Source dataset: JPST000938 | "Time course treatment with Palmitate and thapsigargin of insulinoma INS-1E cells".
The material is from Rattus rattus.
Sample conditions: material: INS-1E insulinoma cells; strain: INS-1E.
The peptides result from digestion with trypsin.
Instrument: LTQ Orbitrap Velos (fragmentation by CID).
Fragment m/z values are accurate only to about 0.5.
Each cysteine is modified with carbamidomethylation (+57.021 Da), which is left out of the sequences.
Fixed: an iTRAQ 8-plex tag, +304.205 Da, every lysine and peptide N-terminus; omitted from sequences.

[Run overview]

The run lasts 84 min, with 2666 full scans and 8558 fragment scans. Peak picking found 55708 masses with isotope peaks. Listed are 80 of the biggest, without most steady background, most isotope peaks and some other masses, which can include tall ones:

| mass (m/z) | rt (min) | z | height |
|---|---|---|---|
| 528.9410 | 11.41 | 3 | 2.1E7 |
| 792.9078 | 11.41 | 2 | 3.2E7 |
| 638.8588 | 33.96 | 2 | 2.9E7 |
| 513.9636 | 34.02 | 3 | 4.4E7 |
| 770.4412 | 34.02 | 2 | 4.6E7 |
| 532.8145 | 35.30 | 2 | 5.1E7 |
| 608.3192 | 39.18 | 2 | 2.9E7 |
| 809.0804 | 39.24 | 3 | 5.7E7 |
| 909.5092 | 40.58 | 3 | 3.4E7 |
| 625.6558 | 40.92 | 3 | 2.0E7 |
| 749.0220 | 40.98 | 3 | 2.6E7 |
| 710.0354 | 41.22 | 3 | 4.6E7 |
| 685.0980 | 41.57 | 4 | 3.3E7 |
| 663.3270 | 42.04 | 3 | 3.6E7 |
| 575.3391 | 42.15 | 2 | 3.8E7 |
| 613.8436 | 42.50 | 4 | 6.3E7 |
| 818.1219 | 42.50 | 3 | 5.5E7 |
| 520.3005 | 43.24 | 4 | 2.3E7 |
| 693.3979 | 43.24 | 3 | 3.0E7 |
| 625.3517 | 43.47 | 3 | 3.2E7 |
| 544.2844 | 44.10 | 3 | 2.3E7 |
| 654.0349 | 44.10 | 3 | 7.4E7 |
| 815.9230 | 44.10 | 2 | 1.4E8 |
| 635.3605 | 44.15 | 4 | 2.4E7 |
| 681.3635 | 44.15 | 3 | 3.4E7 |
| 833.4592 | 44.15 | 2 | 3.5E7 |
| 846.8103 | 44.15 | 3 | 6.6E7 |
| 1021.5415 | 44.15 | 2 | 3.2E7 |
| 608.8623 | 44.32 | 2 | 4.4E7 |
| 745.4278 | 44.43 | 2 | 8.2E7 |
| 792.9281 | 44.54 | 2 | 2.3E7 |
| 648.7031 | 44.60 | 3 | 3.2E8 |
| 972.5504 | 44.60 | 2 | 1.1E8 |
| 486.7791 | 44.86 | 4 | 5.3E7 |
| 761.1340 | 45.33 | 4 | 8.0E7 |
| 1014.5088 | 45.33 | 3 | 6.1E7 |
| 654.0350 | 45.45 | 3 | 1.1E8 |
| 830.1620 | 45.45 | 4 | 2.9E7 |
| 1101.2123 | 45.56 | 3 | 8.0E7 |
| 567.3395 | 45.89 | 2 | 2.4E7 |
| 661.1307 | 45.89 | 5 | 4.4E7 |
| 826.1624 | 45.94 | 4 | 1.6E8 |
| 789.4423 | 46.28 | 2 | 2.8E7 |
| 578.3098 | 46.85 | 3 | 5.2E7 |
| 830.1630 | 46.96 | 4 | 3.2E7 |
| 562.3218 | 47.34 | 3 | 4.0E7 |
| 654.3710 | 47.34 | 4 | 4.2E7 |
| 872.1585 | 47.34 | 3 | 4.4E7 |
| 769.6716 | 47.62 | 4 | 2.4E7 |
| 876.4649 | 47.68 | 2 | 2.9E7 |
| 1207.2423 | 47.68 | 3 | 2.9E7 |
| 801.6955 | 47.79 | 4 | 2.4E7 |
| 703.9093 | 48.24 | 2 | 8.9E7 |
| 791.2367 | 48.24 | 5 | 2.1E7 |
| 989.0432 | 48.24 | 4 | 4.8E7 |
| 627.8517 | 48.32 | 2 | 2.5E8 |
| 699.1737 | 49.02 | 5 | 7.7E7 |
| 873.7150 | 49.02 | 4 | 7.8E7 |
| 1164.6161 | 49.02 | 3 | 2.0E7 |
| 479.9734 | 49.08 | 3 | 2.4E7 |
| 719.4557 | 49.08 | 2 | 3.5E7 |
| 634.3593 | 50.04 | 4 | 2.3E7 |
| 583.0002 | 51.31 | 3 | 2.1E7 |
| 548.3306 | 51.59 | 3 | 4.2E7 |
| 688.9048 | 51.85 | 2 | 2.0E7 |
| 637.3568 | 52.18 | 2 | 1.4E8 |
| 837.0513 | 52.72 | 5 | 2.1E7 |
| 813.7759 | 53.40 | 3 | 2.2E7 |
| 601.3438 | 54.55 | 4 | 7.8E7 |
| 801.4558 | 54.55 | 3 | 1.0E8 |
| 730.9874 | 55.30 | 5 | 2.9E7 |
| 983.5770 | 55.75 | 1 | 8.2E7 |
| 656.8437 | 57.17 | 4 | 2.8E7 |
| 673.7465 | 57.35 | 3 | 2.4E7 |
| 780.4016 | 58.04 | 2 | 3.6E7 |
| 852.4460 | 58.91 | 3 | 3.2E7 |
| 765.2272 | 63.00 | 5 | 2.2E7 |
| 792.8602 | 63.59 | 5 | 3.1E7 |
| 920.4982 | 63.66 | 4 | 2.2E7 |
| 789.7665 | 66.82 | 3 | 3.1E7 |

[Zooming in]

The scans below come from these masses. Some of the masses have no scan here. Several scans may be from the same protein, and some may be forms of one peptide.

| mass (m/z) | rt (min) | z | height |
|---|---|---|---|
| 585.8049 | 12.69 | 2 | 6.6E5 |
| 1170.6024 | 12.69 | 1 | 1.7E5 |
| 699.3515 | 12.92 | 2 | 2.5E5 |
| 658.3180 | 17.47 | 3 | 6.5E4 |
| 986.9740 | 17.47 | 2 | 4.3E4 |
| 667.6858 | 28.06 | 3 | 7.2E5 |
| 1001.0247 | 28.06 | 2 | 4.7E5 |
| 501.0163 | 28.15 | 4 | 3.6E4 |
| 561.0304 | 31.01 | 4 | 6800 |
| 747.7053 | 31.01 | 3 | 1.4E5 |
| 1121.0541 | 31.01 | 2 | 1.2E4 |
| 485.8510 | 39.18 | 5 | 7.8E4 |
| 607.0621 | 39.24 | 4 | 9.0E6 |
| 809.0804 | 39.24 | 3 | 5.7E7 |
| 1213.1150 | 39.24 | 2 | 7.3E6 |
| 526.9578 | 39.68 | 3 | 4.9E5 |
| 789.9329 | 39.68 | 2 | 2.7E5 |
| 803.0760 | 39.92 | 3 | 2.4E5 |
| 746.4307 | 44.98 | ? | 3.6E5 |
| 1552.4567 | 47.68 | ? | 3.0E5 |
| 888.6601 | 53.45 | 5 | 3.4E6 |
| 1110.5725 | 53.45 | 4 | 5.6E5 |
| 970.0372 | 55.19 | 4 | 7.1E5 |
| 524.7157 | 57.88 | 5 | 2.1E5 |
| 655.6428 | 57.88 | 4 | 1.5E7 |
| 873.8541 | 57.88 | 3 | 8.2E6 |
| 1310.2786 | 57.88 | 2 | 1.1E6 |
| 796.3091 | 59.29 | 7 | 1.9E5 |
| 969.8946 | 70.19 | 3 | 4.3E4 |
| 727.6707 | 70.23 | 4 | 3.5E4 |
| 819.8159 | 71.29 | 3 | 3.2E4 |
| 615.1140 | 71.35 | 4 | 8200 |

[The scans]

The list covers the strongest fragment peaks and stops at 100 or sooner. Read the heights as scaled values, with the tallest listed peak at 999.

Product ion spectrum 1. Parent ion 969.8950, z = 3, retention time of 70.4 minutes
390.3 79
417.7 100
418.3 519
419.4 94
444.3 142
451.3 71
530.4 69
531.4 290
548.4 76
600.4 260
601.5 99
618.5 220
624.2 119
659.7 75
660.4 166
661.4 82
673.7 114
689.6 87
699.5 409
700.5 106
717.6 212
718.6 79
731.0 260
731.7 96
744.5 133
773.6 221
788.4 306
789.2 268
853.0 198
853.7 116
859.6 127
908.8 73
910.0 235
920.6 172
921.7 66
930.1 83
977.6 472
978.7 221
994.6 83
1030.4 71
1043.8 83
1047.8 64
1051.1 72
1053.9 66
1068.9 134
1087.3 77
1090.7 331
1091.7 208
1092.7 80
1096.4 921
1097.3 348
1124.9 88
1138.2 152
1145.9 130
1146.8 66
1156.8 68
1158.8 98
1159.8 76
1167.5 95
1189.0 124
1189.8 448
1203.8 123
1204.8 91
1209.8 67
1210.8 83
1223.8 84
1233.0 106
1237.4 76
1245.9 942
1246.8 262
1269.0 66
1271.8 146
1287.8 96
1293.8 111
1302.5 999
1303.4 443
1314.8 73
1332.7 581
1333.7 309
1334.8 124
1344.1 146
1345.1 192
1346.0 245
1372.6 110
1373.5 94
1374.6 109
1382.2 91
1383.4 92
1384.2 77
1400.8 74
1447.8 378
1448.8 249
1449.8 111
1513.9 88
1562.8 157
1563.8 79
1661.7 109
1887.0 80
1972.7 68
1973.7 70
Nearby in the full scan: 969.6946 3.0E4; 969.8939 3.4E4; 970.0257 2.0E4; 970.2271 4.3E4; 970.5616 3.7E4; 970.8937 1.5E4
Marked peaks: 444.3 = y(4); 660.4 = y(6) +SE; 773.6 = y(7) +I; 920.6 = y(8) +F; 977.6 = y(9) +G; 1090.7 = y(10) +L; 1203.8 = y(11) +I; 1332.7 = y(12) +E; 1447.8 = y(13) +D; 1562.8 = y(14) +D; 1661.7 = y(15) +V; 1047.8 = y(16)^2 +K; 1096.4 = y(17)^2 +P; 1145.9 = y(18)^2 +V; 1189.0 = y(19)^2 +S; 1245.9 = y(20)^2 +L; 418.3 = b(1) +I; 531.4 = b(2) +L; 618.5 = b(3) +S; 717.6 = b(4) +V; 624.2 = b(6)^2 +PK; 1346.0 = b(7) +V; 673.7 = b(7)^2; 731.0 = b(8)^2 +D; 788.4 = b(9)^2 +D; 853.0 = b(10)^2 +E; 910.0 = b(11)^2 +I; 994.6 = b(13)^2 +LG; 1124.9 = b(15)^2 +FI; 1233.0 = b(17)^2 +SE; 1314.8 = y(12)-H2O; 1087.3 = y(17)-H2O^2; 600.4 = b(3)-H2O; 699.5 = b(4)-H2O; 1223.8 = b(17)-H2O^2; 390.3 = a(1); 419.4 = b(1) isotope; 601.5 = b(3)-H2O isotope; 661.4 = y(6) isotope; 700.5 = b(4)-H2O isotope; 718.6 = b(4) isotope; 921.7 = y(8) isotope; 978.7 = y(9) isotope; 1091.7 = y(10) isotope; 1204.8 = y(11) isotope; 1333.7 = y(12) isotope; 1448.8 = y(13) isotope; 1563.8 = y(14) isotope
Assignment: ILSVPKVDDEILGFISEATPR
Confidence: confident
From: Solute carrier family 25 member 3 (Tmpo, A0A8I6AFR4, Rattus norvegicus)

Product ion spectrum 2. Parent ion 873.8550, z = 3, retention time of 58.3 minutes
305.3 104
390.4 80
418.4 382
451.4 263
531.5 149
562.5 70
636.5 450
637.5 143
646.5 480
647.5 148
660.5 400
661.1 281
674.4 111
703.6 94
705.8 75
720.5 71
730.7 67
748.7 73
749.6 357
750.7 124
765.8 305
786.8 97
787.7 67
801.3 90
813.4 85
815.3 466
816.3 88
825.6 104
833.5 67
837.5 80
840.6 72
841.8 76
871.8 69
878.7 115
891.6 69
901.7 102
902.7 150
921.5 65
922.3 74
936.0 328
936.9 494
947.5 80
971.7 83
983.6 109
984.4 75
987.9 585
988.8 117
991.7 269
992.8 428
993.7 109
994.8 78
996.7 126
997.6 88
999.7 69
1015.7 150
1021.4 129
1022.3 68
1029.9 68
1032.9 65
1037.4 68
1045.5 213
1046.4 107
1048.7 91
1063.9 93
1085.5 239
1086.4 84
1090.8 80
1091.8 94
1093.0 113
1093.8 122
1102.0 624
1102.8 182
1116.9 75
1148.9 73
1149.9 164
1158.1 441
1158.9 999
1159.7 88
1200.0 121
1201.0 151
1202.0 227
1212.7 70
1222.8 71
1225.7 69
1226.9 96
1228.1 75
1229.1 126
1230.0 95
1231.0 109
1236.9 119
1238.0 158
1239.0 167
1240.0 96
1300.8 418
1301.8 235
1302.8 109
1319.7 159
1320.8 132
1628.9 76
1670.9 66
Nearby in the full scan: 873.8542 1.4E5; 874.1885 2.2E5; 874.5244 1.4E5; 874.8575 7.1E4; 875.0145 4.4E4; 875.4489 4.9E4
Marked peaks: 451.4 = y(1) +K; 636.5 = y(3) +GQ; 749.6 = y(4) +L; 878.7 = y(5) +E; 991.7 = y(6) +I; 1090.8 = y(7) +V; 1300.8 = y(9) +PL; 786.8 = y(11)^2 +RD; 837.5 = y(12)^2 +T; 987.9 = y(15)^2 +TSL; 1045.5 = y(16)^2 +D; 1102.0 = y(17)^2 +I; 418.4 = b(1) +I; 531.5 = b(2) +I; 646.5 = b(3) +D; 1048.7 = b(7); 1319.7 = b(9) +RD; 660.5 = b(9)^2; 765.8 = b(11)^2 +PL; 1628.9 = b(12) +V; 815.3 = b(12)^2; 871.8 = b(13)^2 +I; 936.0 = b(14)^2 +E; 992.8 = b(15)^2 +L; 1021.4 = b(16)^2 +G; 1085.5 = b(17)^2 +Q; 562.5 = y(2)-NH3; 390.4 = a(1); 637.5 = y(3) isotope; 647.5 = b(3) isotope; 750.7 = y(4) isotope; 1301.8 = y(9) isotope; 1320.8 = b(9) isotope
Assignment: IIDTSLTRDPLVIELGQK
Confidence: confident
From: peptidylprolyl isomerase (Fkbp11, A6KCA2, Rattus norvegicus)

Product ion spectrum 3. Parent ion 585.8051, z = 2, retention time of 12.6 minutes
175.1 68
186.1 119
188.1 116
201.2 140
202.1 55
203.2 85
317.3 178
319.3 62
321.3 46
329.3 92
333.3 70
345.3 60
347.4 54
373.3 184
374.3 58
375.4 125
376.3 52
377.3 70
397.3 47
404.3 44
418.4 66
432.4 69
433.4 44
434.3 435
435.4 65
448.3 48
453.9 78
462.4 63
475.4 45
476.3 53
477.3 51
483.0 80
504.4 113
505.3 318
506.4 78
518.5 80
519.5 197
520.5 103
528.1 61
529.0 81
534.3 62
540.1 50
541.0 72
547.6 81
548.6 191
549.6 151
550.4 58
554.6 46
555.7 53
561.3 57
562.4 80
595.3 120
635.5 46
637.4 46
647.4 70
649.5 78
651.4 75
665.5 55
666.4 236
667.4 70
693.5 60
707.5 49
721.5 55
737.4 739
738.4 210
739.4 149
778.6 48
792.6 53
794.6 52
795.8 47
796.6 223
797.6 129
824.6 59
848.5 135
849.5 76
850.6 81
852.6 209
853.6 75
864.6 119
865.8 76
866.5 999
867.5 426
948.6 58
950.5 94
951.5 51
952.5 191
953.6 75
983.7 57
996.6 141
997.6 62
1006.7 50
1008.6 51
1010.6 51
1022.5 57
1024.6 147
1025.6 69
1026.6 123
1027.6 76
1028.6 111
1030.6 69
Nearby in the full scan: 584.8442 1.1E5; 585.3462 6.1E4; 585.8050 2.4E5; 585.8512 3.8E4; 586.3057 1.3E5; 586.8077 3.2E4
Marked peaks: 175.1 = y(1) +R; 432.4 = y(3) +QE; 595.3 = y(4) +Y; 666.4 = y(5) +A; 737.4 = y(6) +A; 434.3 = b(1) +E; 505.3 = b(2) +A; 996.6 = b(6); 721.5 = b(4)-H2O; 850.6 = b(5)-NH3; 435.4 = b(1) isotope; 506.4 = b(2) isotope; 667.4 = y(5) isotope; 738.4 = y(6) isotope; 997.6 = b(6) isotope
Assignment: EAAYQER
Confidence: fairly confident
From: RNA-binding protein 25 (Rbm25, A0A8I6GMR5, Rattus norvegicus)

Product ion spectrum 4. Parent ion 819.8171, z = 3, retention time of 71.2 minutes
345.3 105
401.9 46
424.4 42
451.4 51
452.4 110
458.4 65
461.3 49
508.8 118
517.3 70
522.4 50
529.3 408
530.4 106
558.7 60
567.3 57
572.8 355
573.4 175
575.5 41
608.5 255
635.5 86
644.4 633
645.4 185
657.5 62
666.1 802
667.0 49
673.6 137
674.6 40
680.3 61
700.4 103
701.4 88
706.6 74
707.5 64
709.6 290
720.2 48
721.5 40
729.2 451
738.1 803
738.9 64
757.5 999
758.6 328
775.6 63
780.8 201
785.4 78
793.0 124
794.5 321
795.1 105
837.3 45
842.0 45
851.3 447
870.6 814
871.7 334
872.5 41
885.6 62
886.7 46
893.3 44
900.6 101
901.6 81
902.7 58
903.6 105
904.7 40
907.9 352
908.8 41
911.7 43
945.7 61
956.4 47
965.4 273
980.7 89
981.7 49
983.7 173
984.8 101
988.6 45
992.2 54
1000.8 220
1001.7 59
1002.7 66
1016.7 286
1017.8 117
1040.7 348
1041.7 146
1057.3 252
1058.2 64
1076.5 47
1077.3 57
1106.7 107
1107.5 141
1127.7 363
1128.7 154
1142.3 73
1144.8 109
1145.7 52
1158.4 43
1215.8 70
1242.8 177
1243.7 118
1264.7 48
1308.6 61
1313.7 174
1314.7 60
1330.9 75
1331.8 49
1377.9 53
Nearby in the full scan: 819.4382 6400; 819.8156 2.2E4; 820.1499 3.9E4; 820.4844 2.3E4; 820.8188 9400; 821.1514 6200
Marked peaks: 345.3 = y(3) +VAR; 458.4 = y(4) +L; 529.3 = y(5) +A; 644.4 = y(6) +D; 757.5 = y(7) +L; 870.6 = y(8) +L; 983.7 = y(9) +L; 1040.7 = y(10) +G; 1127.7 = y(11) +S; 1242.8 = y(12) +D; 1313.7 = y(13) +A; 657.5 = y(13)^2; 721.5 = y(14)^2 +Q; 893.3 = y(17)^2 +ETL; 461.3 = b(1) +R; 673.6 = b(3) +LV; 401.9 = b(4)^2 +E; 903.6 = b(5) +T; 452.4 = b(5)^2; 1016.7 = b(6) +L; 508.8 = b(6)^2; 1144.8 = b(7) +Q; 572.8 = b(7)^2; 1215.8 = b(8) +A; 608.5 = b(8)^2; 1330.9 = b(9) +D; 666.1 = b(9)^2; 709.6 = b(10)^2 +S; 738.1 = b(11)^2 +G; 794.5 = b(12)^2 +L; 851.3 = b(13)^2 +L; 907.9 = b(14)^2 +L; 965.4 = b(15)^2 +D; 1000.8 = b(16)^2 +A; 1057.3 = b(17)^2 +L; 1106.7 = b(18)^2 +V; 1142.3 = b(19)^2 +A; 885.6 = b(5)-H2O; 700.4 = b(10)-H2O^2; 729.2 = b(11)-H2O^2; 530.4 = y(5) isotope; 645.4 = y(6) isotope; 674.6 = b(3) isotope; 758.6 = y(7) isotope; 871.7 = y(8) isotope; 904.7 = b(5) isotope; 984.8 = y(9) isotope; 1017.8 = b(6) isotope; 1041.7 = y(10) isotope; 1128.7 = y(11) isotope; 1145.7 = b(7) isotope; 1243.7 = y(12) isotope; 1314.7 = y(13) isotope; 1331.8 = b(9) isotope
Assignment: RLVETLQADSGLLLDALVAR
Confidence: confident
From: Nucleolar protein 3 (Nol3, Q62881, Rattus norvegicus)

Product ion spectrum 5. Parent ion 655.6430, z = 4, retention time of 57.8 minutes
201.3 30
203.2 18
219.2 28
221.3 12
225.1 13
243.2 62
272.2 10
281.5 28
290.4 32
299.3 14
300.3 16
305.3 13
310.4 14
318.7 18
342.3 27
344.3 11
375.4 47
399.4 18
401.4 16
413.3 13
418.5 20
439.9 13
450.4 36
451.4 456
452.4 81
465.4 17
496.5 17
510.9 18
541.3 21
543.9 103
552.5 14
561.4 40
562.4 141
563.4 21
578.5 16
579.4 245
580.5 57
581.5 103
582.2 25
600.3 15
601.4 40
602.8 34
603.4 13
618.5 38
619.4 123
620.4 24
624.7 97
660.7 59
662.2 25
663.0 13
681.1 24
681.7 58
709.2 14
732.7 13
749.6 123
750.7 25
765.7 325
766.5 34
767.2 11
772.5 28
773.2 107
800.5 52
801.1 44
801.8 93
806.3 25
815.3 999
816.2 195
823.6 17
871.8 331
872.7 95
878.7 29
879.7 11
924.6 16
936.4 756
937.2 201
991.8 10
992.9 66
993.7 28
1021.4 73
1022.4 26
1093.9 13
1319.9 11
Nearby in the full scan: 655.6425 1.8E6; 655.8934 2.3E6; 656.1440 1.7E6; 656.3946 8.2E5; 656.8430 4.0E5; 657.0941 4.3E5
Same neutral mass as scan 2, at another charge. The peaks in common include that scan's b(12)^2, b(13)^2, b(14)^2, b(15)^2, b(16)^2, y(1), y(4) and y(5).
Marked peaks: 451.4 = y(1) +K; 579.4 = y(2) +Q; 290.4 = y(2)^2; 749.6 = y(4) +LG; 375.4 = y(4)^2; 878.7 = y(5) +E; 418.5 = b(1) +I; 660.7 = b(9)^2; 765.7 = b(11)^2 +PL; 815.3 = b(12)^2 +V; 871.8 = b(13)^2 +I; 936.4 = b(14)^2 +E; 992.9 = b(15)^2 +L; 1021.4 = b(16)^2 +G; 561.4 = y(2)-H2O; 562.4 = y(2)-NH3; 619.4 = y(3)-NH3 or y(14)-H2O^3; 452.4 = y(1) isotope; 563.4 = y(2)-NH3 isotope; 580.5 = y(2) isotope; 750.7 = y(4) isotope; 879.7 = y(5) isotope
Assignment: IIDTSLTRDPLVIELGQK
Confidence: confident
From: peptidylprolyl isomerase (Fkbp11, A6KCA2, Rattus norvegicus)

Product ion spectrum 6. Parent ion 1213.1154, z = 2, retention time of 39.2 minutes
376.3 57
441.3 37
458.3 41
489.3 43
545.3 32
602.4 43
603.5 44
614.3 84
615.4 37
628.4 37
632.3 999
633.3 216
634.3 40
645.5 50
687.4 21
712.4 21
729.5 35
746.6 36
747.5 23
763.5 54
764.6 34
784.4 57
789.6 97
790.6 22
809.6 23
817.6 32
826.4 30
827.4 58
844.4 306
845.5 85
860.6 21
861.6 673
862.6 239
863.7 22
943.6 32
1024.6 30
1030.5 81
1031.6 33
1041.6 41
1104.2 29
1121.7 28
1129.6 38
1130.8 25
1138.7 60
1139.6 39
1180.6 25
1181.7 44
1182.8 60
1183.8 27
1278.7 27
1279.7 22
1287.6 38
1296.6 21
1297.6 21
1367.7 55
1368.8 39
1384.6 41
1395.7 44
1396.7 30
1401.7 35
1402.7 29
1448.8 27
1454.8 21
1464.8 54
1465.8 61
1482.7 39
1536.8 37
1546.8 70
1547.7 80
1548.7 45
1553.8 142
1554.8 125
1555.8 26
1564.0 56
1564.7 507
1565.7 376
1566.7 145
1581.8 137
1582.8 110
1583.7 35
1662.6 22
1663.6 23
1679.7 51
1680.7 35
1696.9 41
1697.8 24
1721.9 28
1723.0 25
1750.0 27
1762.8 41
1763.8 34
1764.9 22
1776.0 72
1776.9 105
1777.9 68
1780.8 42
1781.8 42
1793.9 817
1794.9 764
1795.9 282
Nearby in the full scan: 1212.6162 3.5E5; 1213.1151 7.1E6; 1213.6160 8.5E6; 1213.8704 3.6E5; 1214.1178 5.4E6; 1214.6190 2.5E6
Marked peaks: 458.3 = y(4); 545.3 = y(5) +S; 632.3 = y(6) +S; 844.4 = y(8) +PD; 1030.5 = y(10) +SV; 1129.6 = y(11) +V; 1287.6 = y(13) +AS; 1401.7 = y(14) +N; 1564.7 = y(15) +Y; 1679.7 = y(16) +D; 1780.8 = y(17) +T; 376.3 = b(1) +A; 489.3 = b(2) +L; 645.5 = b(3) +R; 746.6 = b(4) +T; 861.6 = b(5) +D; 1024.6 = b(6) +Y; 1138.7 = b(7) +N; 1395.7 = b(10) +ASV; 1482.7 = b(11) +S; 1581.8 = b(12) +V; 1793.9 = b(14) +PD; 614.3 = y(6)-H2O; 826.4 = y(8)-H2O; 827.4 = y(8)-NH3; 1384.6 = y(14)-NH3; 1547.7 = y(15)-NH3; 1762.8 = y(17)-H2O; 628.4 = b(3)-NH3; 729.5 = b(4)-NH3; 1121.7 = b(7)-NH3; 1278.7 = b(9)-H2O; 1464.8 = b(11)-H2O; 1465.8 = b(11)-NH3; 1776.0 = b(14)-H2O; 1776.9 = b(14)-NH3; 1367.7 = a(10); 1553.8 = a(12); 615.4 = y(6)-H2O isotope; 633.3 = y(6) isotope; 747.5 = b(4) isotope; 845.5 = y(8) isotope; 862.6 = b(5) isotope; 1031.6 = y(10) isotope; 1130.8 = y(11) isotope; 1139.6 = b(7) isotope; 1396.7 = b(10) isotope; 1402.7 = y(14) isotope; 1548.7 = y(15)-NH3 isotope; 1565.7 = y(15) isotope; 1582.8 = b(12) isotope; 1680.7 = y(16) isotope; 1777.9 = b(14)-NH3 isotope; 1781.8 = y(17) isotope; 1794.9 = b(14) isotope
Assignment: ALRTDYNASVSVPDSSGPER
Confidence: confident
From: Heterogeneous nuclear ribonucleoprotein K (Hnrnpk, P61980, Rattus norvegicus)

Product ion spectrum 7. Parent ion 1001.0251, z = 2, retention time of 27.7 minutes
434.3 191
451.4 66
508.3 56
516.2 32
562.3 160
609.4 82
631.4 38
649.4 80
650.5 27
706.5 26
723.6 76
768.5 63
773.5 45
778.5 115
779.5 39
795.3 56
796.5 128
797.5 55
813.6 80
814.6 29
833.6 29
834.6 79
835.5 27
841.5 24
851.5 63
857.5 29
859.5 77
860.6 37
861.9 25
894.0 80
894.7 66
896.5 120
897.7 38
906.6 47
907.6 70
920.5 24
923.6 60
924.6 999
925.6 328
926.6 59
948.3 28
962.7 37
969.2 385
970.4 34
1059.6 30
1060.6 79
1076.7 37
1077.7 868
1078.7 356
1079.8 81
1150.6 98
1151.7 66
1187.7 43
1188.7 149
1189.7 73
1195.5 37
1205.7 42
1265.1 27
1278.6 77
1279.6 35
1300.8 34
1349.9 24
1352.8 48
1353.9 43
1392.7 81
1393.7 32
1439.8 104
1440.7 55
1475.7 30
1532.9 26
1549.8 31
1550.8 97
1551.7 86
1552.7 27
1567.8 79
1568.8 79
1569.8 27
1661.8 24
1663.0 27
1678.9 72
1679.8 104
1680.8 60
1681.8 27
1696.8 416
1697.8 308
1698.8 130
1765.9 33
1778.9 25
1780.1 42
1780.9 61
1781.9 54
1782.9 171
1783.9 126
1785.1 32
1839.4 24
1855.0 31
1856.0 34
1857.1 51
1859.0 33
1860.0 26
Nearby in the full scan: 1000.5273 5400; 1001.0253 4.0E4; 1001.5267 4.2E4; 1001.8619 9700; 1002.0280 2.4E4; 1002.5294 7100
Marked peaks: 451.4 = y(1) +K; 508.3 = y(2) +G; 609.4 = y(3) +T; 723.6 = y(4) +N; 851.5 = y(5) +Q; 1077.7 = y(7) +PE; 1205.7 = y(8) +Q; 1352.8 = y(9) +F; 1439.8 = y(10) +S; 1567.8 = y(11) +Q; 434.3 = b(1) +E; 562.3 = b(2) +Q; 649.4 = b(3) +S; 796.5 = b(4) +F; 924.6 = b(5) +Q; 1150.6 = b(7) +PE; 1278.6 = b(8) +Q; 1392.7 = b(9) +N; 1550.8 = b(11) +TG; 706.5 = y(4)-NH3; 833.6 = y(5)-H2O; 834.6 = y(5)-NH3; 1059.6 = y(7)-H2O; 1060.6 = y(7)-NH3; 1187.7 = y(8)-H2O; 1188.7 = y(8)-NH3; 1549.8 = y(11)-H2O; 631.4 = b(3)-H2O; 778.5 = b(4)-H2O; 906.6 = b(5)-H2O; 907.6 = b(5)-NH3; 1475.7 = b(10)-H2O; 768.5 = a(4); 896.5 = a(5); 650.5 = b(3) isotope; 797.5 = b(4) isotope; 835.5 = y(5)-NH3 isotope; 925.6 = b(5) isotope; 1078.7 = y(7) isotope; 1151.7 = b(7) isotope; 1189.7 = y(8)-NH3 isotope; 1279.6 = b(8) isotope; 1353.9 = y(9) isotope; 1393.7 = b(9) isotope; 1440.7 = y(10) isotope; 1551.7 = b(11) isotope; 1568.8 = y(11) isotope
Assignment: EQSFQPEQNTGK
Confidence: confident
From: WD repeat-containing protein 18 (Wdr18, Q499N3, Rattus norvegicus)

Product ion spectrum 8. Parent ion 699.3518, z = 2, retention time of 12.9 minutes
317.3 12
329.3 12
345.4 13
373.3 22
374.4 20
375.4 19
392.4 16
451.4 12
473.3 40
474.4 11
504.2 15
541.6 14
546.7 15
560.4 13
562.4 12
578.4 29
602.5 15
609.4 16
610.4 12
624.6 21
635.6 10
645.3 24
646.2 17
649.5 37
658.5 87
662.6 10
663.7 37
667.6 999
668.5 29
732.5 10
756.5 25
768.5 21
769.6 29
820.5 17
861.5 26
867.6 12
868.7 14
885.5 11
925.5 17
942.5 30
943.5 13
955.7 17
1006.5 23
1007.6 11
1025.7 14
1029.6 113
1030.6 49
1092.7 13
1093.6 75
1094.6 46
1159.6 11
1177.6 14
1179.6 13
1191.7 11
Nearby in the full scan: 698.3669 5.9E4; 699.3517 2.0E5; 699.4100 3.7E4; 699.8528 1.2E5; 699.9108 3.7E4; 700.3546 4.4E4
Marked peaks: 473.3 = y(4); 1006.5 = y(9); 578.4 = b(3) +SGE; 649.5 = b(4) +A; 1093.6 = b(8)-NH3; 768.5 = a(5); 474.4 = y(4) isotope; 1007.6 = y(9) isotope; 1094.6 = b(8)-NH3 isotope
Assignment: SGEAM[+15.9949]EQGLR
Confidence: fairly confident
From: Uracil phosphoribosyltransferase homolog (Uprt, A0A8I6G3Q5, Rattus norvegicus)

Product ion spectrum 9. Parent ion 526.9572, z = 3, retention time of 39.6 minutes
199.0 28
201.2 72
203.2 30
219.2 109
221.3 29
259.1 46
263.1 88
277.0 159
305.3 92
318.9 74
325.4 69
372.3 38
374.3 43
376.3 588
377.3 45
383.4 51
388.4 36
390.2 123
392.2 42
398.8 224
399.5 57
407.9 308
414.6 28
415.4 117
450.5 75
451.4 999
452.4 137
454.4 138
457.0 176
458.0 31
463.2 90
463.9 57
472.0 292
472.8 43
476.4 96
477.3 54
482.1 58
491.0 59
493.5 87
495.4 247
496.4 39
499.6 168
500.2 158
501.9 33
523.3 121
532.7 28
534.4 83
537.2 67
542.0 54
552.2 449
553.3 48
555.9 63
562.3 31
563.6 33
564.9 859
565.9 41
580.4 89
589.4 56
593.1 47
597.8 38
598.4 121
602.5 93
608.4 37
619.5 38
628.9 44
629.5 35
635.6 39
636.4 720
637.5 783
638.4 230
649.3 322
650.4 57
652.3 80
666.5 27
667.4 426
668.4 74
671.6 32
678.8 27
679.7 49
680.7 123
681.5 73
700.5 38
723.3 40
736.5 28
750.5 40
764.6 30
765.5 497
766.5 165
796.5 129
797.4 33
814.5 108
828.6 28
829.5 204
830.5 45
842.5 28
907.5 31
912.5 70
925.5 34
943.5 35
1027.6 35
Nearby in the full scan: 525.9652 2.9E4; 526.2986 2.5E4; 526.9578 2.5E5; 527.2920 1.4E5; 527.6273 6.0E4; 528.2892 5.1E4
Marked peaks: 451.4 = y(1) +K; 552.2 = y(2) +T; 667.4 = y(3) +D; 814.5 = y(4) +M[+15.9949]; 407.9 = y(4)^2; 943.5 = y(5) +E; 602.5 = y(7)^2 +FL; 376.3 = b(1) +A; 523.3 = b(2) +F; 636.4 = b(3) +L; 765.5 = b(4) +E; 912.5 = b(5) +M[+15.9949]; 457.0 = b(5)^2; 1027.6 = b(6) +D; 564.9 = b(7)^2 +T; 534.4 = y(2)-H2O; 796.5 = y(4)-H2O; 398.8 = y(4)-H2O^2; 463.2 = y(5)-H2O^2; 495.4 = a(2); 608.4 = a(3); 377.3 = b(1) isotope; 452.4 = y(1) isotope; 553.3 = y(2) isotope; 668.4 = y(3) isotope; 766.5 = b(4) isotope
Assignment: AFLEM[+15.9949]DTK
Confidence: confident
From: Alpha-mannosidase 2 (Man2a1, P28494, Rattus norvegicus)

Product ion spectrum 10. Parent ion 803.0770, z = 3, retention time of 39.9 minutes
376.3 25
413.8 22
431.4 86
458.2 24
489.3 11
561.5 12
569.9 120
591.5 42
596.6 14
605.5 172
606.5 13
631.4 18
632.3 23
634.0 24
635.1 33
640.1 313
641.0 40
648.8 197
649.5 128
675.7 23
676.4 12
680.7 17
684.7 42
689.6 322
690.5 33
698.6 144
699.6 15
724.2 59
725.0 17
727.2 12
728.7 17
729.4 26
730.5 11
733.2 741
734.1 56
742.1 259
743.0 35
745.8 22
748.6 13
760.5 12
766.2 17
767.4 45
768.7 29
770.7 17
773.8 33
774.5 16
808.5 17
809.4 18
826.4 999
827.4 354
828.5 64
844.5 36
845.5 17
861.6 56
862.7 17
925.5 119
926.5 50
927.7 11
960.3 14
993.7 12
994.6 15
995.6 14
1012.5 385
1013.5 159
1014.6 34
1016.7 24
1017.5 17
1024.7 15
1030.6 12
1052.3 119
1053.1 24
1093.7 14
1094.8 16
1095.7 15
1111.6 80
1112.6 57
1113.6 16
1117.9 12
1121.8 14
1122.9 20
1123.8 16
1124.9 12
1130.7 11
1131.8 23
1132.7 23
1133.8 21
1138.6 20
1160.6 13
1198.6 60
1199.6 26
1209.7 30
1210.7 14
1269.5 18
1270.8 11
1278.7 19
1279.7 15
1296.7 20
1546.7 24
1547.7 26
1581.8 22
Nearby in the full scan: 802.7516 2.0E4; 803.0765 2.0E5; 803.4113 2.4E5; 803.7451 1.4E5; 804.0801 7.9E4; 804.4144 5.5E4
Relative to scan 6, this peptide measures about 18.01 Da lighter. Recurring here: that scan's b(1), b(5), b(12), y(4) and y(6). Shifted by that mass: scan 6's y(8) to 826.4, y(10) to 1012.5, y(11) to 1111.6, y(15) to 1546.7.
Marked peaks: 458.2 = y(4); 632.3 = y(6) +SS; 826.4 = y(8) +PD[-18.0106]; 413.8 = y(8)^2; 925.5 = y(9) +V; 1012.5 = y(10) +S; 1111.6 = y(11) +V; 1198.6 = y(12) +S; 1546.7 = y(15) +YNA; 1016.7 = y(19)^2; 376.3 = b(1) +A; 861.6 = b(5); 431.4 = b(5)^2; 569.9 = b(7)^2 +YN; 1209.7 = b(8) +A; 605.5 = b(8)^2; 648.8 = b(9)^2 +S; 698.6 = b(10)^2 +V; 742.1 = b(11)^2 +S; 1581.8 = b(12) +V; 1052.3 = b(18)^2; 844.5 = b(5)-NH3; 689.6 = b(10)-H2O^2; 733.2 = b(11)-H2O^2; 640.1 = b(9)-H2O^2 or y(18)^3; 827.4 = y(8) isotope; 845.5 = b(5)-NH3 isotope; 862.7 = b(5) isotope; 926.5 = y(9) isotope; 1013.5 = y(10) isotope; 1112.6 = y(11) isotope; 1199.6 = y(12) isotope; 1210.7 = b(8) isotope; 1547.7 = y(15) isotope
Assignment: ALRTDYNASVSVPD[-18.0106]SSGPER
Confidence: leaning
Could also be: ALRTDYNASVSVPDS[-18.0106]SGPER - doubtful; ALRTDYNASVSVPDSS[-18.0106]GPER - doubtful
The fragments leave the site open.
From: Heterogeneous nuclear ribonucleoprotein K (Hnrnpk, P61980, Rattus norvegicus)

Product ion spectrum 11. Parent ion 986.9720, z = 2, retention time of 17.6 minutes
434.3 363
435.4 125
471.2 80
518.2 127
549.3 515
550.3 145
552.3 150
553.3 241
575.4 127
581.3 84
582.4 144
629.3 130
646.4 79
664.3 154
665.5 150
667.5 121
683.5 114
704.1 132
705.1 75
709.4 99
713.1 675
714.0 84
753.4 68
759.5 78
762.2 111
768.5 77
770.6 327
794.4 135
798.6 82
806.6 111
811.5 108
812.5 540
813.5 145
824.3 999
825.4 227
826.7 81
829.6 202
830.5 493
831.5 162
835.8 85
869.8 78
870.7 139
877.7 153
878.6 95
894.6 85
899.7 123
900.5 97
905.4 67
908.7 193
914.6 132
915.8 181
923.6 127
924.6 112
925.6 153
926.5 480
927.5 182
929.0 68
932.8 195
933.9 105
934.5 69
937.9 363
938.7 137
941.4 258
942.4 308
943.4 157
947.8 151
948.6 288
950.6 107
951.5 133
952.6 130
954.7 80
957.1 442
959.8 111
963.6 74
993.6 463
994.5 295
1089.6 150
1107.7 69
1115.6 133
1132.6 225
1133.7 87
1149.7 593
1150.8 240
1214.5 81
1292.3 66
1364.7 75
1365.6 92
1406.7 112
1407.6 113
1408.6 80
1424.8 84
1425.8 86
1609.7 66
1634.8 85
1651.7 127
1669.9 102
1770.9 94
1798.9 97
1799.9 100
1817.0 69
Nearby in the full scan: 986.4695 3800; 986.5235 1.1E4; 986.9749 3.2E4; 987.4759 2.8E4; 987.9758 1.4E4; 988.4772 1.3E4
Marked peaks: 518.2 = y(4); 646.4 = y(5) +Q; 759.5 = y(6) +L; 830.5 = y(7) +A; 993.6 = y(8) +Y; 1149.7 = y(9) +R; 575.4 = y(9)^2; 1424.8 = y(11) +CD; 713.1 = y(11)^2; 770.6 = y(12)^2 +D; 434.3 = b(1) +E; 549.3 = b(2) +D; 709.4 = b(3) +C; 824.3 = b(4) +D; 1214.5 = b(7) +RYA; 1798.9 = b(12); 629.3 = y(5)-NH3; 1132.6 = y(9)-NH3; 1406.7 = y(11)-H2O; 963.6 = b(5)-NH3; 1115.6 = a(6); 1770.9 = a(12); 435.4 = b(1) isotope; 550.3 = b(2) isotope; 825.4 = b(4) isotope; 831.5 = y(7) isotope; 994.5 = y(8) isotope; 1133.7 = y(9)-NH3 isotope; 1150.8 = y(9) isotope; 1425.8 = y(11) isotope; 1799.9 = b(12) isotope
Assignment: EDCDRYALQSQQR
Confidence: confident
From: 3-ketoacyl-CoA thiolase, mitochondrial (Acaa2, P13437, Rattus norvegicus)

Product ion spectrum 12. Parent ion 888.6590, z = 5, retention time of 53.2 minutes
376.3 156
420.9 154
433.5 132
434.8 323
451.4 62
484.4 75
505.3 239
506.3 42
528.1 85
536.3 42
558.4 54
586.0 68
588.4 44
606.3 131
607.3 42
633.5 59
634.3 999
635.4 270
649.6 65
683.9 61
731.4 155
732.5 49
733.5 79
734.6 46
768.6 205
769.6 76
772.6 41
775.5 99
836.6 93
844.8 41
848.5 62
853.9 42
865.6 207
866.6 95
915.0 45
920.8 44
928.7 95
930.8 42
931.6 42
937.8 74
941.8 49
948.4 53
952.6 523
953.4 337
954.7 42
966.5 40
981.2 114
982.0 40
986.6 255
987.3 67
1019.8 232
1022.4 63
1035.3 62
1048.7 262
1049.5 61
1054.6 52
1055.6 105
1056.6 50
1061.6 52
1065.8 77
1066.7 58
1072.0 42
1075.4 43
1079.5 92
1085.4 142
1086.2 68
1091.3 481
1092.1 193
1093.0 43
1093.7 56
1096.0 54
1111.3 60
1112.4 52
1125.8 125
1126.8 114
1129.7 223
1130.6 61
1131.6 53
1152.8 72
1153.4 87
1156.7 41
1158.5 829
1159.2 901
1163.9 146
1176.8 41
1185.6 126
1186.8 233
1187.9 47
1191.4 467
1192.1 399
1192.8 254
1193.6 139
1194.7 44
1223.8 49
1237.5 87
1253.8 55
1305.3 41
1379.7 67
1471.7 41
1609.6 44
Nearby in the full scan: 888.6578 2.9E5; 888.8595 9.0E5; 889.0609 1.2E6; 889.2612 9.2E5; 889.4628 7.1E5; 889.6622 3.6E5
Marked peaks: 558.4 = y(5); 768.6 = y(7) +PL; 865.6 = y(8) +P; 433.5 = y(8)^2; 952.6 = y(9) +S; 1065.8 = y(10) +I; 1061.6 = y(19)^2; 1111.3 = y(20)^2 +V; 1253.8 = y(22)^2 +RE; 836.6 = y(22)^3; 986.6 = y(26)^3; 1091.3 = y(29)^3 +QSV; 1129.7 = y(30)^3 +D; 1158.5 = y(31)^3 +S; 1191.4 = y(32)^3 +V; 376.3 = b(1) +A; 505.3 = b(2) +E; 634.3 = b(3) +E; 731.4 = b(4) +P; 434.8 = b(5)^2 +H; 1054.6 = b(7) +VS; 528.1 = b(7)^2; 1125.8 = b(27)^3; 606.3 = a(3); 1048.7 = y(10)-NH3 or y(28)^3; 506.3 = b(2) isotope; 635.4 = b(3) isotope; 732.5 = b(4) isotope; 769.6 = y(7) isotope; 866.6 = y(8) isotope; 1066.7 = y(10) isotope
Assignment: AEEPHVSDQSVFSSEREVLQESERSQVISPPLAQAIR
Confidence: confident
From: Solute carrier family 25 member 3 (Tmpo, A0A8I6AFR4, Rattus norvegicus)

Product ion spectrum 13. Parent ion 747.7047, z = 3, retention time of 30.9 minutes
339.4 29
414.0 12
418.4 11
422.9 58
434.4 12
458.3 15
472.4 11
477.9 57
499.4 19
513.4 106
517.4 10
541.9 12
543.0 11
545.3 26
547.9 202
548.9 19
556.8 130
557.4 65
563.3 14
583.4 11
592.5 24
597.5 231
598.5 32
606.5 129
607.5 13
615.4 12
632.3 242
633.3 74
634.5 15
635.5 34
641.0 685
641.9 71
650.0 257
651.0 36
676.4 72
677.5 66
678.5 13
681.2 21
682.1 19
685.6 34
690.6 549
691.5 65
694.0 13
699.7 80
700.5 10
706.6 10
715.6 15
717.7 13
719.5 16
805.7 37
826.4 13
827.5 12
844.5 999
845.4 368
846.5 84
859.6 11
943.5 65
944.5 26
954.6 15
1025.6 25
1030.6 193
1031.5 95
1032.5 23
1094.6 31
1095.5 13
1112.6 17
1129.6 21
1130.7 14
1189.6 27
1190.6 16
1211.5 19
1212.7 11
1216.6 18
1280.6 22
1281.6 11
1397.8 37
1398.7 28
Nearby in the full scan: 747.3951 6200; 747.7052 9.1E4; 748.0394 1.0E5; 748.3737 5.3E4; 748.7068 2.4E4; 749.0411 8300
Against scan 6, the neutral mass is about 184.12 Da lighter. Shared peaks include that scan's y(5), y(6), y(8), y(10) and y(11). Moved by the same mass: scan 6's b(5) to 677.5 (b(3) here), b(12) to 1397.8 (b(10) here).
Marked peaks: 545.3 = y(5); 632.3 = y(6) +S; 844.5 = y(8) +PD; 422.9 = y(8)^2; 943.5 = y(9) +V; 1030.6 = y(10) +S; 1129.6 = y(11) +V; 1216.6 = y(12) +S; 677.5 = b(3) +RTD; 339.4 = b(3)^2; 477.9 = b(5)^2 +YN; 1025.6 = b(6) +A; 513.4 = b(6)^2; 606.5 = b(8)^2 +SV; 650.0 = b(9)^2 +S; 1397.8 = b(10) +V; 699.7 = b(10)^2; 805.7 = b(12)^2 +PD; 635.5 = y(13)-H2O^2; 1094.6 = b(7)-H2O; 547.9 = b(7)-H2O^2; 597.5 = b(8)-H2O^2; 1280.6 = b(9)-H2O; 641.0 = b(9)-H2O^2; 690.6 = b(10)-H2O^2; 633.3 = y(6) isotope; 678.5 = b(3) isotope; 845.4 = y(8) isotope; 944.5 = y(9) isotope; 1031.5 = y(10) isotope; 1095.5 = b(7)-H2O isotope; 1130.7 = y(11) isotope; 1281.6 = b(9)-H2O isotope; 1398.7 = b(10) isotope
Assignment: RTDYNASVSVPDSSGPER
Confidence: confident
From: Heterogeneous nuclear ribonucleoprotein K (Hnrnpk, P61980, Rattus norvegicus)

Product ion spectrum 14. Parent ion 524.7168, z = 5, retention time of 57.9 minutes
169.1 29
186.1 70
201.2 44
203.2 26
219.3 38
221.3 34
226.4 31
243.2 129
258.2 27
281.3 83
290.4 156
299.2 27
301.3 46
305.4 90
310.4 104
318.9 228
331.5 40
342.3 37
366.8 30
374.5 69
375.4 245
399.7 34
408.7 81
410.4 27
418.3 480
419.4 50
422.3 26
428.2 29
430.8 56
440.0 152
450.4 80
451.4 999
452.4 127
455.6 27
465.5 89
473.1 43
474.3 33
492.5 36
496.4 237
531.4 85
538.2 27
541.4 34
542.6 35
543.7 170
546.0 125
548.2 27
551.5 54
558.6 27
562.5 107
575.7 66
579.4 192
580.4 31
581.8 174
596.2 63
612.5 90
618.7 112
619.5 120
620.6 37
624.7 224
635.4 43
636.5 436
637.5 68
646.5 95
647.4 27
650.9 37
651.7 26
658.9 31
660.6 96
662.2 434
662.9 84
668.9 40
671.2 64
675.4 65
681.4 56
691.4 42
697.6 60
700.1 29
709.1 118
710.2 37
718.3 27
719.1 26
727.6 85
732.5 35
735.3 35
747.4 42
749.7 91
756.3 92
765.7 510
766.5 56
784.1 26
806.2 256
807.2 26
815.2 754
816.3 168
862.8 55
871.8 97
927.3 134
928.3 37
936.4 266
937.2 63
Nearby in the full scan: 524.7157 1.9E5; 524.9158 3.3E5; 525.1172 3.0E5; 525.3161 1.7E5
Same neutral mass as scan 2, at another charge and at about the same time. Shared peaks include that scan's b(9)^2, b(11)^2, b(12)^2, b(13)^2, b(14)^2, y(1), y(3) and y(4).
Marked peaks: 451.4 = y(1) +K; 579.4 = y(2) +Q; 290.4 = y(2)^2; 636.5 = y(3) +G; 318.9 = y(3)^2; 749.7 = y(4) +L; 375.4 = y(4)^2; 440.0 = y(5)^2 +E; 496.4 = y(6)^2 +I; 546.0 = y(7)^2 +V; 418.3 = b(1) +I; 531.4 = b(2) +I; 646.5 = b(3) +D; 747.4 = b(4) +T; 660.6 = b(9)^2; 765.7 = b(11)^2 +PL; 815.2 = b(12)^2 +V; 871.8 = b(13)^2 +I; 936.4 = b(14)^2 +E; 562.5 = y(2)-NH3; 806.2 = b(12)-H2O^2; 927.3 = b(14)-H2O^2; 419.4 = b(1) isotope; 452.4 = y(1) isotope; 580.4 = y(2) isotope; 637.5 = y(3) isotope; 647.4 = b(3) isotope
Assignment: IIDTSLTRDPLVIELGQK
Confidence: confident
From: peptidylprolyl isomerase (Fkbp11, A6KCA2, Rattus norvegicus)

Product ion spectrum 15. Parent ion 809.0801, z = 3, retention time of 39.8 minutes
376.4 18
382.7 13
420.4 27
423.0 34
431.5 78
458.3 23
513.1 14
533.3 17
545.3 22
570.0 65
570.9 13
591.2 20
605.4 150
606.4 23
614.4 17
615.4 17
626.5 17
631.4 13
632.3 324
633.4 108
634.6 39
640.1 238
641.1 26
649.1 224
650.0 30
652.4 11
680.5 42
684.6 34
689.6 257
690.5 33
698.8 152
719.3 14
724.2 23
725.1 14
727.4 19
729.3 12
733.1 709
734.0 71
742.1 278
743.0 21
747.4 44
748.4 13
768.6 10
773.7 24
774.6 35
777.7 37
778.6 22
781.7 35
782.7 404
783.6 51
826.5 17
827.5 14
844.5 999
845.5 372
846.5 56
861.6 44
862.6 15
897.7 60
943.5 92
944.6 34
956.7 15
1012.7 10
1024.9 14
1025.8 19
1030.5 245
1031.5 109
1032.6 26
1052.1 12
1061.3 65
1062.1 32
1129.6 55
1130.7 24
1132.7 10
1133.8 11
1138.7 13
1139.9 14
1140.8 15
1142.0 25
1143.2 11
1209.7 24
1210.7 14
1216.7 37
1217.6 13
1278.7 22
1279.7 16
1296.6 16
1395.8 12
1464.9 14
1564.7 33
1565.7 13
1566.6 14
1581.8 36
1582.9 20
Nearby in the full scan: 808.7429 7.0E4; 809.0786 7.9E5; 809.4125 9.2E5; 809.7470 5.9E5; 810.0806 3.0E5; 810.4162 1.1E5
The same neutral mass as scan 6, at another charge. The peaks in common include scan 6's b(12), y(4), y(5), y(6), y(8), y(10), y(11) and y(15).
Marked peaks: 458.3 = y(4); 545.3 = y(5) +S; 632.3 = y(6) +S; 747.4 = y(7) +D; 844.5 = y(8) +P; 943.5 = y(9) +V; 1030.5 = y(10) +S; 1129.6 = y(11) +V; 1216.7 = y(12) +S; 1564.7 = y(15) +YNA; 861.6 = b(5); 431.5 = b(5)^2; 570.0 = b(7)^2 +YN; 1209.7 = b(8) +A; 605.4 = b(8)^2; 649.1 = b(9)^2 +S; 698.8 = b(10)^2 +V; 742.1 = b(11)^2 +S; 1581.8 = b(12) +V; 897.7 = b(14)^2 +PD; 1278.7 = b(9)-H2O; 640.1 = b(9)-H2O^2; 689.6 = b(10)-H2O^2; 733.1 = b(11)-H2O^2; 782.7 = y(15)^2 or b(12)-H2O^2; 633.4 = y(6) isotope; 748.4 = y(7) isotope; 845.5 = y(8) isotope; 862.6 = b(5) isotope; 944.6 = y(9) isotope; 1031.5 = y(10) isotope; 1130.7 = y(11) isotope; 1210.7 = b(8) isotope; 1217.6 = y(12) isotope; 1279.7 = b(9)-H2O isotope; 1565.7 = y(15) isotope; 1582.9 = b(12) isotope
Assignment: ALRTDYNASVSVPDSSGPER
Confidence: confident
From: Heterogeneous nuclear ribonucleoprotein K (Hnrnpk, P61980, Rattus norvegicus)

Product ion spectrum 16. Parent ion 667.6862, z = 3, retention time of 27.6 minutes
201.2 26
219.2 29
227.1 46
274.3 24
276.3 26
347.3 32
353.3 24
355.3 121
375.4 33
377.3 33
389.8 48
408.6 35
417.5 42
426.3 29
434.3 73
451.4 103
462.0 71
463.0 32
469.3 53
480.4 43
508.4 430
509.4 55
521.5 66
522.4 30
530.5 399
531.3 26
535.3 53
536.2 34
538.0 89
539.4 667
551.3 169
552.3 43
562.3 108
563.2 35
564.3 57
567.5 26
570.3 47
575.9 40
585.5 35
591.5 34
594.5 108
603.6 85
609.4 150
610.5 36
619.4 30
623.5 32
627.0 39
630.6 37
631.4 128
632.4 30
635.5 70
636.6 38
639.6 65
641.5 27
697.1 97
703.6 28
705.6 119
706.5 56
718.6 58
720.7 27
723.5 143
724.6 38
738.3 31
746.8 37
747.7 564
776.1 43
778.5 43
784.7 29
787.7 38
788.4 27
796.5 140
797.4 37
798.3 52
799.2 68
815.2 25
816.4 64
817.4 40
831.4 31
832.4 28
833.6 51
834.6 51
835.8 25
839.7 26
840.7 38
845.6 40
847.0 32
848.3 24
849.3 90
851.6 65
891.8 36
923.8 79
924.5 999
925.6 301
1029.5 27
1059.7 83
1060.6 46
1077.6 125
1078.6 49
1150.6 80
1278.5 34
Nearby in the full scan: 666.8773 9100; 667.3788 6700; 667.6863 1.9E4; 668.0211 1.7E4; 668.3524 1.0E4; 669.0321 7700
The same neutral mass as scan 7, in a different charge state and at about the same time. The peaks in common include scan 7's b(5), b(7), y(1), y(2), y(3), y(4), y(5) and y(7).
Marked peaks: 451.4 = y(1) +K; 508.4 = y(2) +G; 609.4 = y(3) +T; 723.5 = y(4) +N; 851.6 = y(5) +Q; 1077.6 = y(7) +PE; 539.4 = y(7)^2; 603.6 = y(8)^2 +Q; 562.3 = b(2) +EQ; 796.5 = b(4) +SF; 924.5 = b(5) +Q; 1150.6 = b(7) +PE; 697.1 = b(9)^2 +QN; 747.7 = b(10)^2 +T; 1059.7 = y(7)-H2O; 530.5 = y(7)-H2O^2; 594.5 = y(8)-H2O^2; 509.4 = y(2) isotope; 563.2 = b(2) isotope; 610.5 = y(3) isotope; 724.6 = y(4) isotope; 797.4 = b(4) isotope; 925.6 = b(5) isotope; 1078.6 = y(7) isotope
Assignment: EQSFQPEQNTGK
Confidence: confident
From: WD repeat-containing protein 18 (Wdr18, Q499N3, Rattus norvegicus)

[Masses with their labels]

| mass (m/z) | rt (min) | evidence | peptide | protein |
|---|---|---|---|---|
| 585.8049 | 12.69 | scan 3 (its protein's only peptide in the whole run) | EAAYQER | Rbm25 (rests on one peptide) |
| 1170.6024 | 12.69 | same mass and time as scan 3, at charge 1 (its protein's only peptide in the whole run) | EAAYQER | Rbm25 (rests on one peptide) |
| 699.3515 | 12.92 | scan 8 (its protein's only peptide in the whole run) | SGEAM[+15.9949]EQGLR | Uprt (rests on one peptide) |
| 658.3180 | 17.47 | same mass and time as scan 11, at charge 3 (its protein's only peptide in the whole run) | EDCDRYALQSQQR | Acaa2 (rests on one peptide) |
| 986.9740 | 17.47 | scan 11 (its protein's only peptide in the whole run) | EDCDRYALQSQQR | Acaa2 (rests on one peptide) |
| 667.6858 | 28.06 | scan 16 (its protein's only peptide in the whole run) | EQSFQPEQNTGK | Wdr18 (rests on one peptide) |
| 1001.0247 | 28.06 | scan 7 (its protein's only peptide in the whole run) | EQSFQPEQNTGK | Wdr18 (rests on one peptide) |
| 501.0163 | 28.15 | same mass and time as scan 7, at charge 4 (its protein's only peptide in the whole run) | EQSFQPEQNTGK | Wdr18 (rests on one peptide) |
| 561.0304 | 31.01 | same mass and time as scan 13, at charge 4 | RTDYNASVSVPDSSGPER | Hnrnpk |
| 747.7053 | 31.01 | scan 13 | RTDYNASVSVPDSSGPER | Hnrnpk |
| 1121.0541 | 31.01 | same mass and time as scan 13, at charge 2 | RTDYNASVSVPDSSGPER | Hnrnpk |
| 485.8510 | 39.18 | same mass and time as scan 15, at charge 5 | ALRTDYNASVSVPDSSGPER | Hnrnpk |
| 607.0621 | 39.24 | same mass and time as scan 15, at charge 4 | ALRTDYNASVSVPDSSGPER | Hnrnpk |
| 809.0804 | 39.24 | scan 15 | ALRTDYNASVSVPDSSGPER | Hnrnpk |
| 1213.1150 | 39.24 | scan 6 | ALRTDYNASVSVPDSSGPER | Hnrnpk |
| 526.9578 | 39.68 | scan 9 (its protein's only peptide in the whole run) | AFLEM[+15.9949]DTK | Man2a1 (rests on one peptide) |
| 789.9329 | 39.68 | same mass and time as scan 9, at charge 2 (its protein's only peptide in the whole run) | AFLEM[+15.9949]DTK | Man2a1 (rests on one peptide) |
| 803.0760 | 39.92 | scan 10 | ALRTDYNASVSVPD[-18.0106]SSGPER (site uncertain) | Hnrnpk |
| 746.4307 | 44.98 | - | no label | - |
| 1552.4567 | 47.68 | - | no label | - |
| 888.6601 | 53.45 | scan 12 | AEEPHVSDQSVFSSEREVLQESERSQVISPPLAQAIR | Tmpo |
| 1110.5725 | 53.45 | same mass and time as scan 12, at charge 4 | AEEPHVSDQSVFSSEREVLQESERSQVISPPLAQAIR | Tmpo |
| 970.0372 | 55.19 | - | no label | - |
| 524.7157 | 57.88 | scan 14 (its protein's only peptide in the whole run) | IIDTSLTRDPLVIELGQK | Fkbp11 (rests on one peptide) |
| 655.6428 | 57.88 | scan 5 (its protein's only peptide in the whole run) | IIDTSLTRDPLVIELGQK | Fkbp11 (rests on one peptide) |
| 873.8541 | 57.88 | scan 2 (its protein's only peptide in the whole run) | IIDTSLTRDPLVIELGQK | Fkbp11 (rests on one peptide) |
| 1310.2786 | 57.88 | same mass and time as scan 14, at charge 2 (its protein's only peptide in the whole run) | IIDTSLTRDPLVIELGQK | Fkbp11 (rests on one peptide) |
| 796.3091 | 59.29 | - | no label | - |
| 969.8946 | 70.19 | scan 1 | ILSVPKVDDEILGFISEATPR | Tmpo |
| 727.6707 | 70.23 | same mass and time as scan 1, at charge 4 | ILSVPKVDDEILGFISEATPR | Tmpo |
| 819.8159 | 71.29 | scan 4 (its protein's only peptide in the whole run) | RLVETLQADSGLLLDALVAR | Nol3 (rests on one peptide) |
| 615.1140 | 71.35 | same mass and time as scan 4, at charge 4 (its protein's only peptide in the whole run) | RLVETLQADSGLLLDALVAR | Nol3 (rests on one peptide) |

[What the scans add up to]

- Scans 1 and 12: 2 peptides of Solute carrier family 25 member 3 (Tmpo, A0A8I6AFR4, Rattus norvegicus). These scans cover residues 340-376 and 528-548 of its 692 residues.
- Scans 6, 10, 13 and 15: 2 peptides of Heterogeneous nuclear ribonucleoprotein K (Hnrnpk, P61980, Rattus norvegicus). These scans cover residues 67-86 of its 463 residues.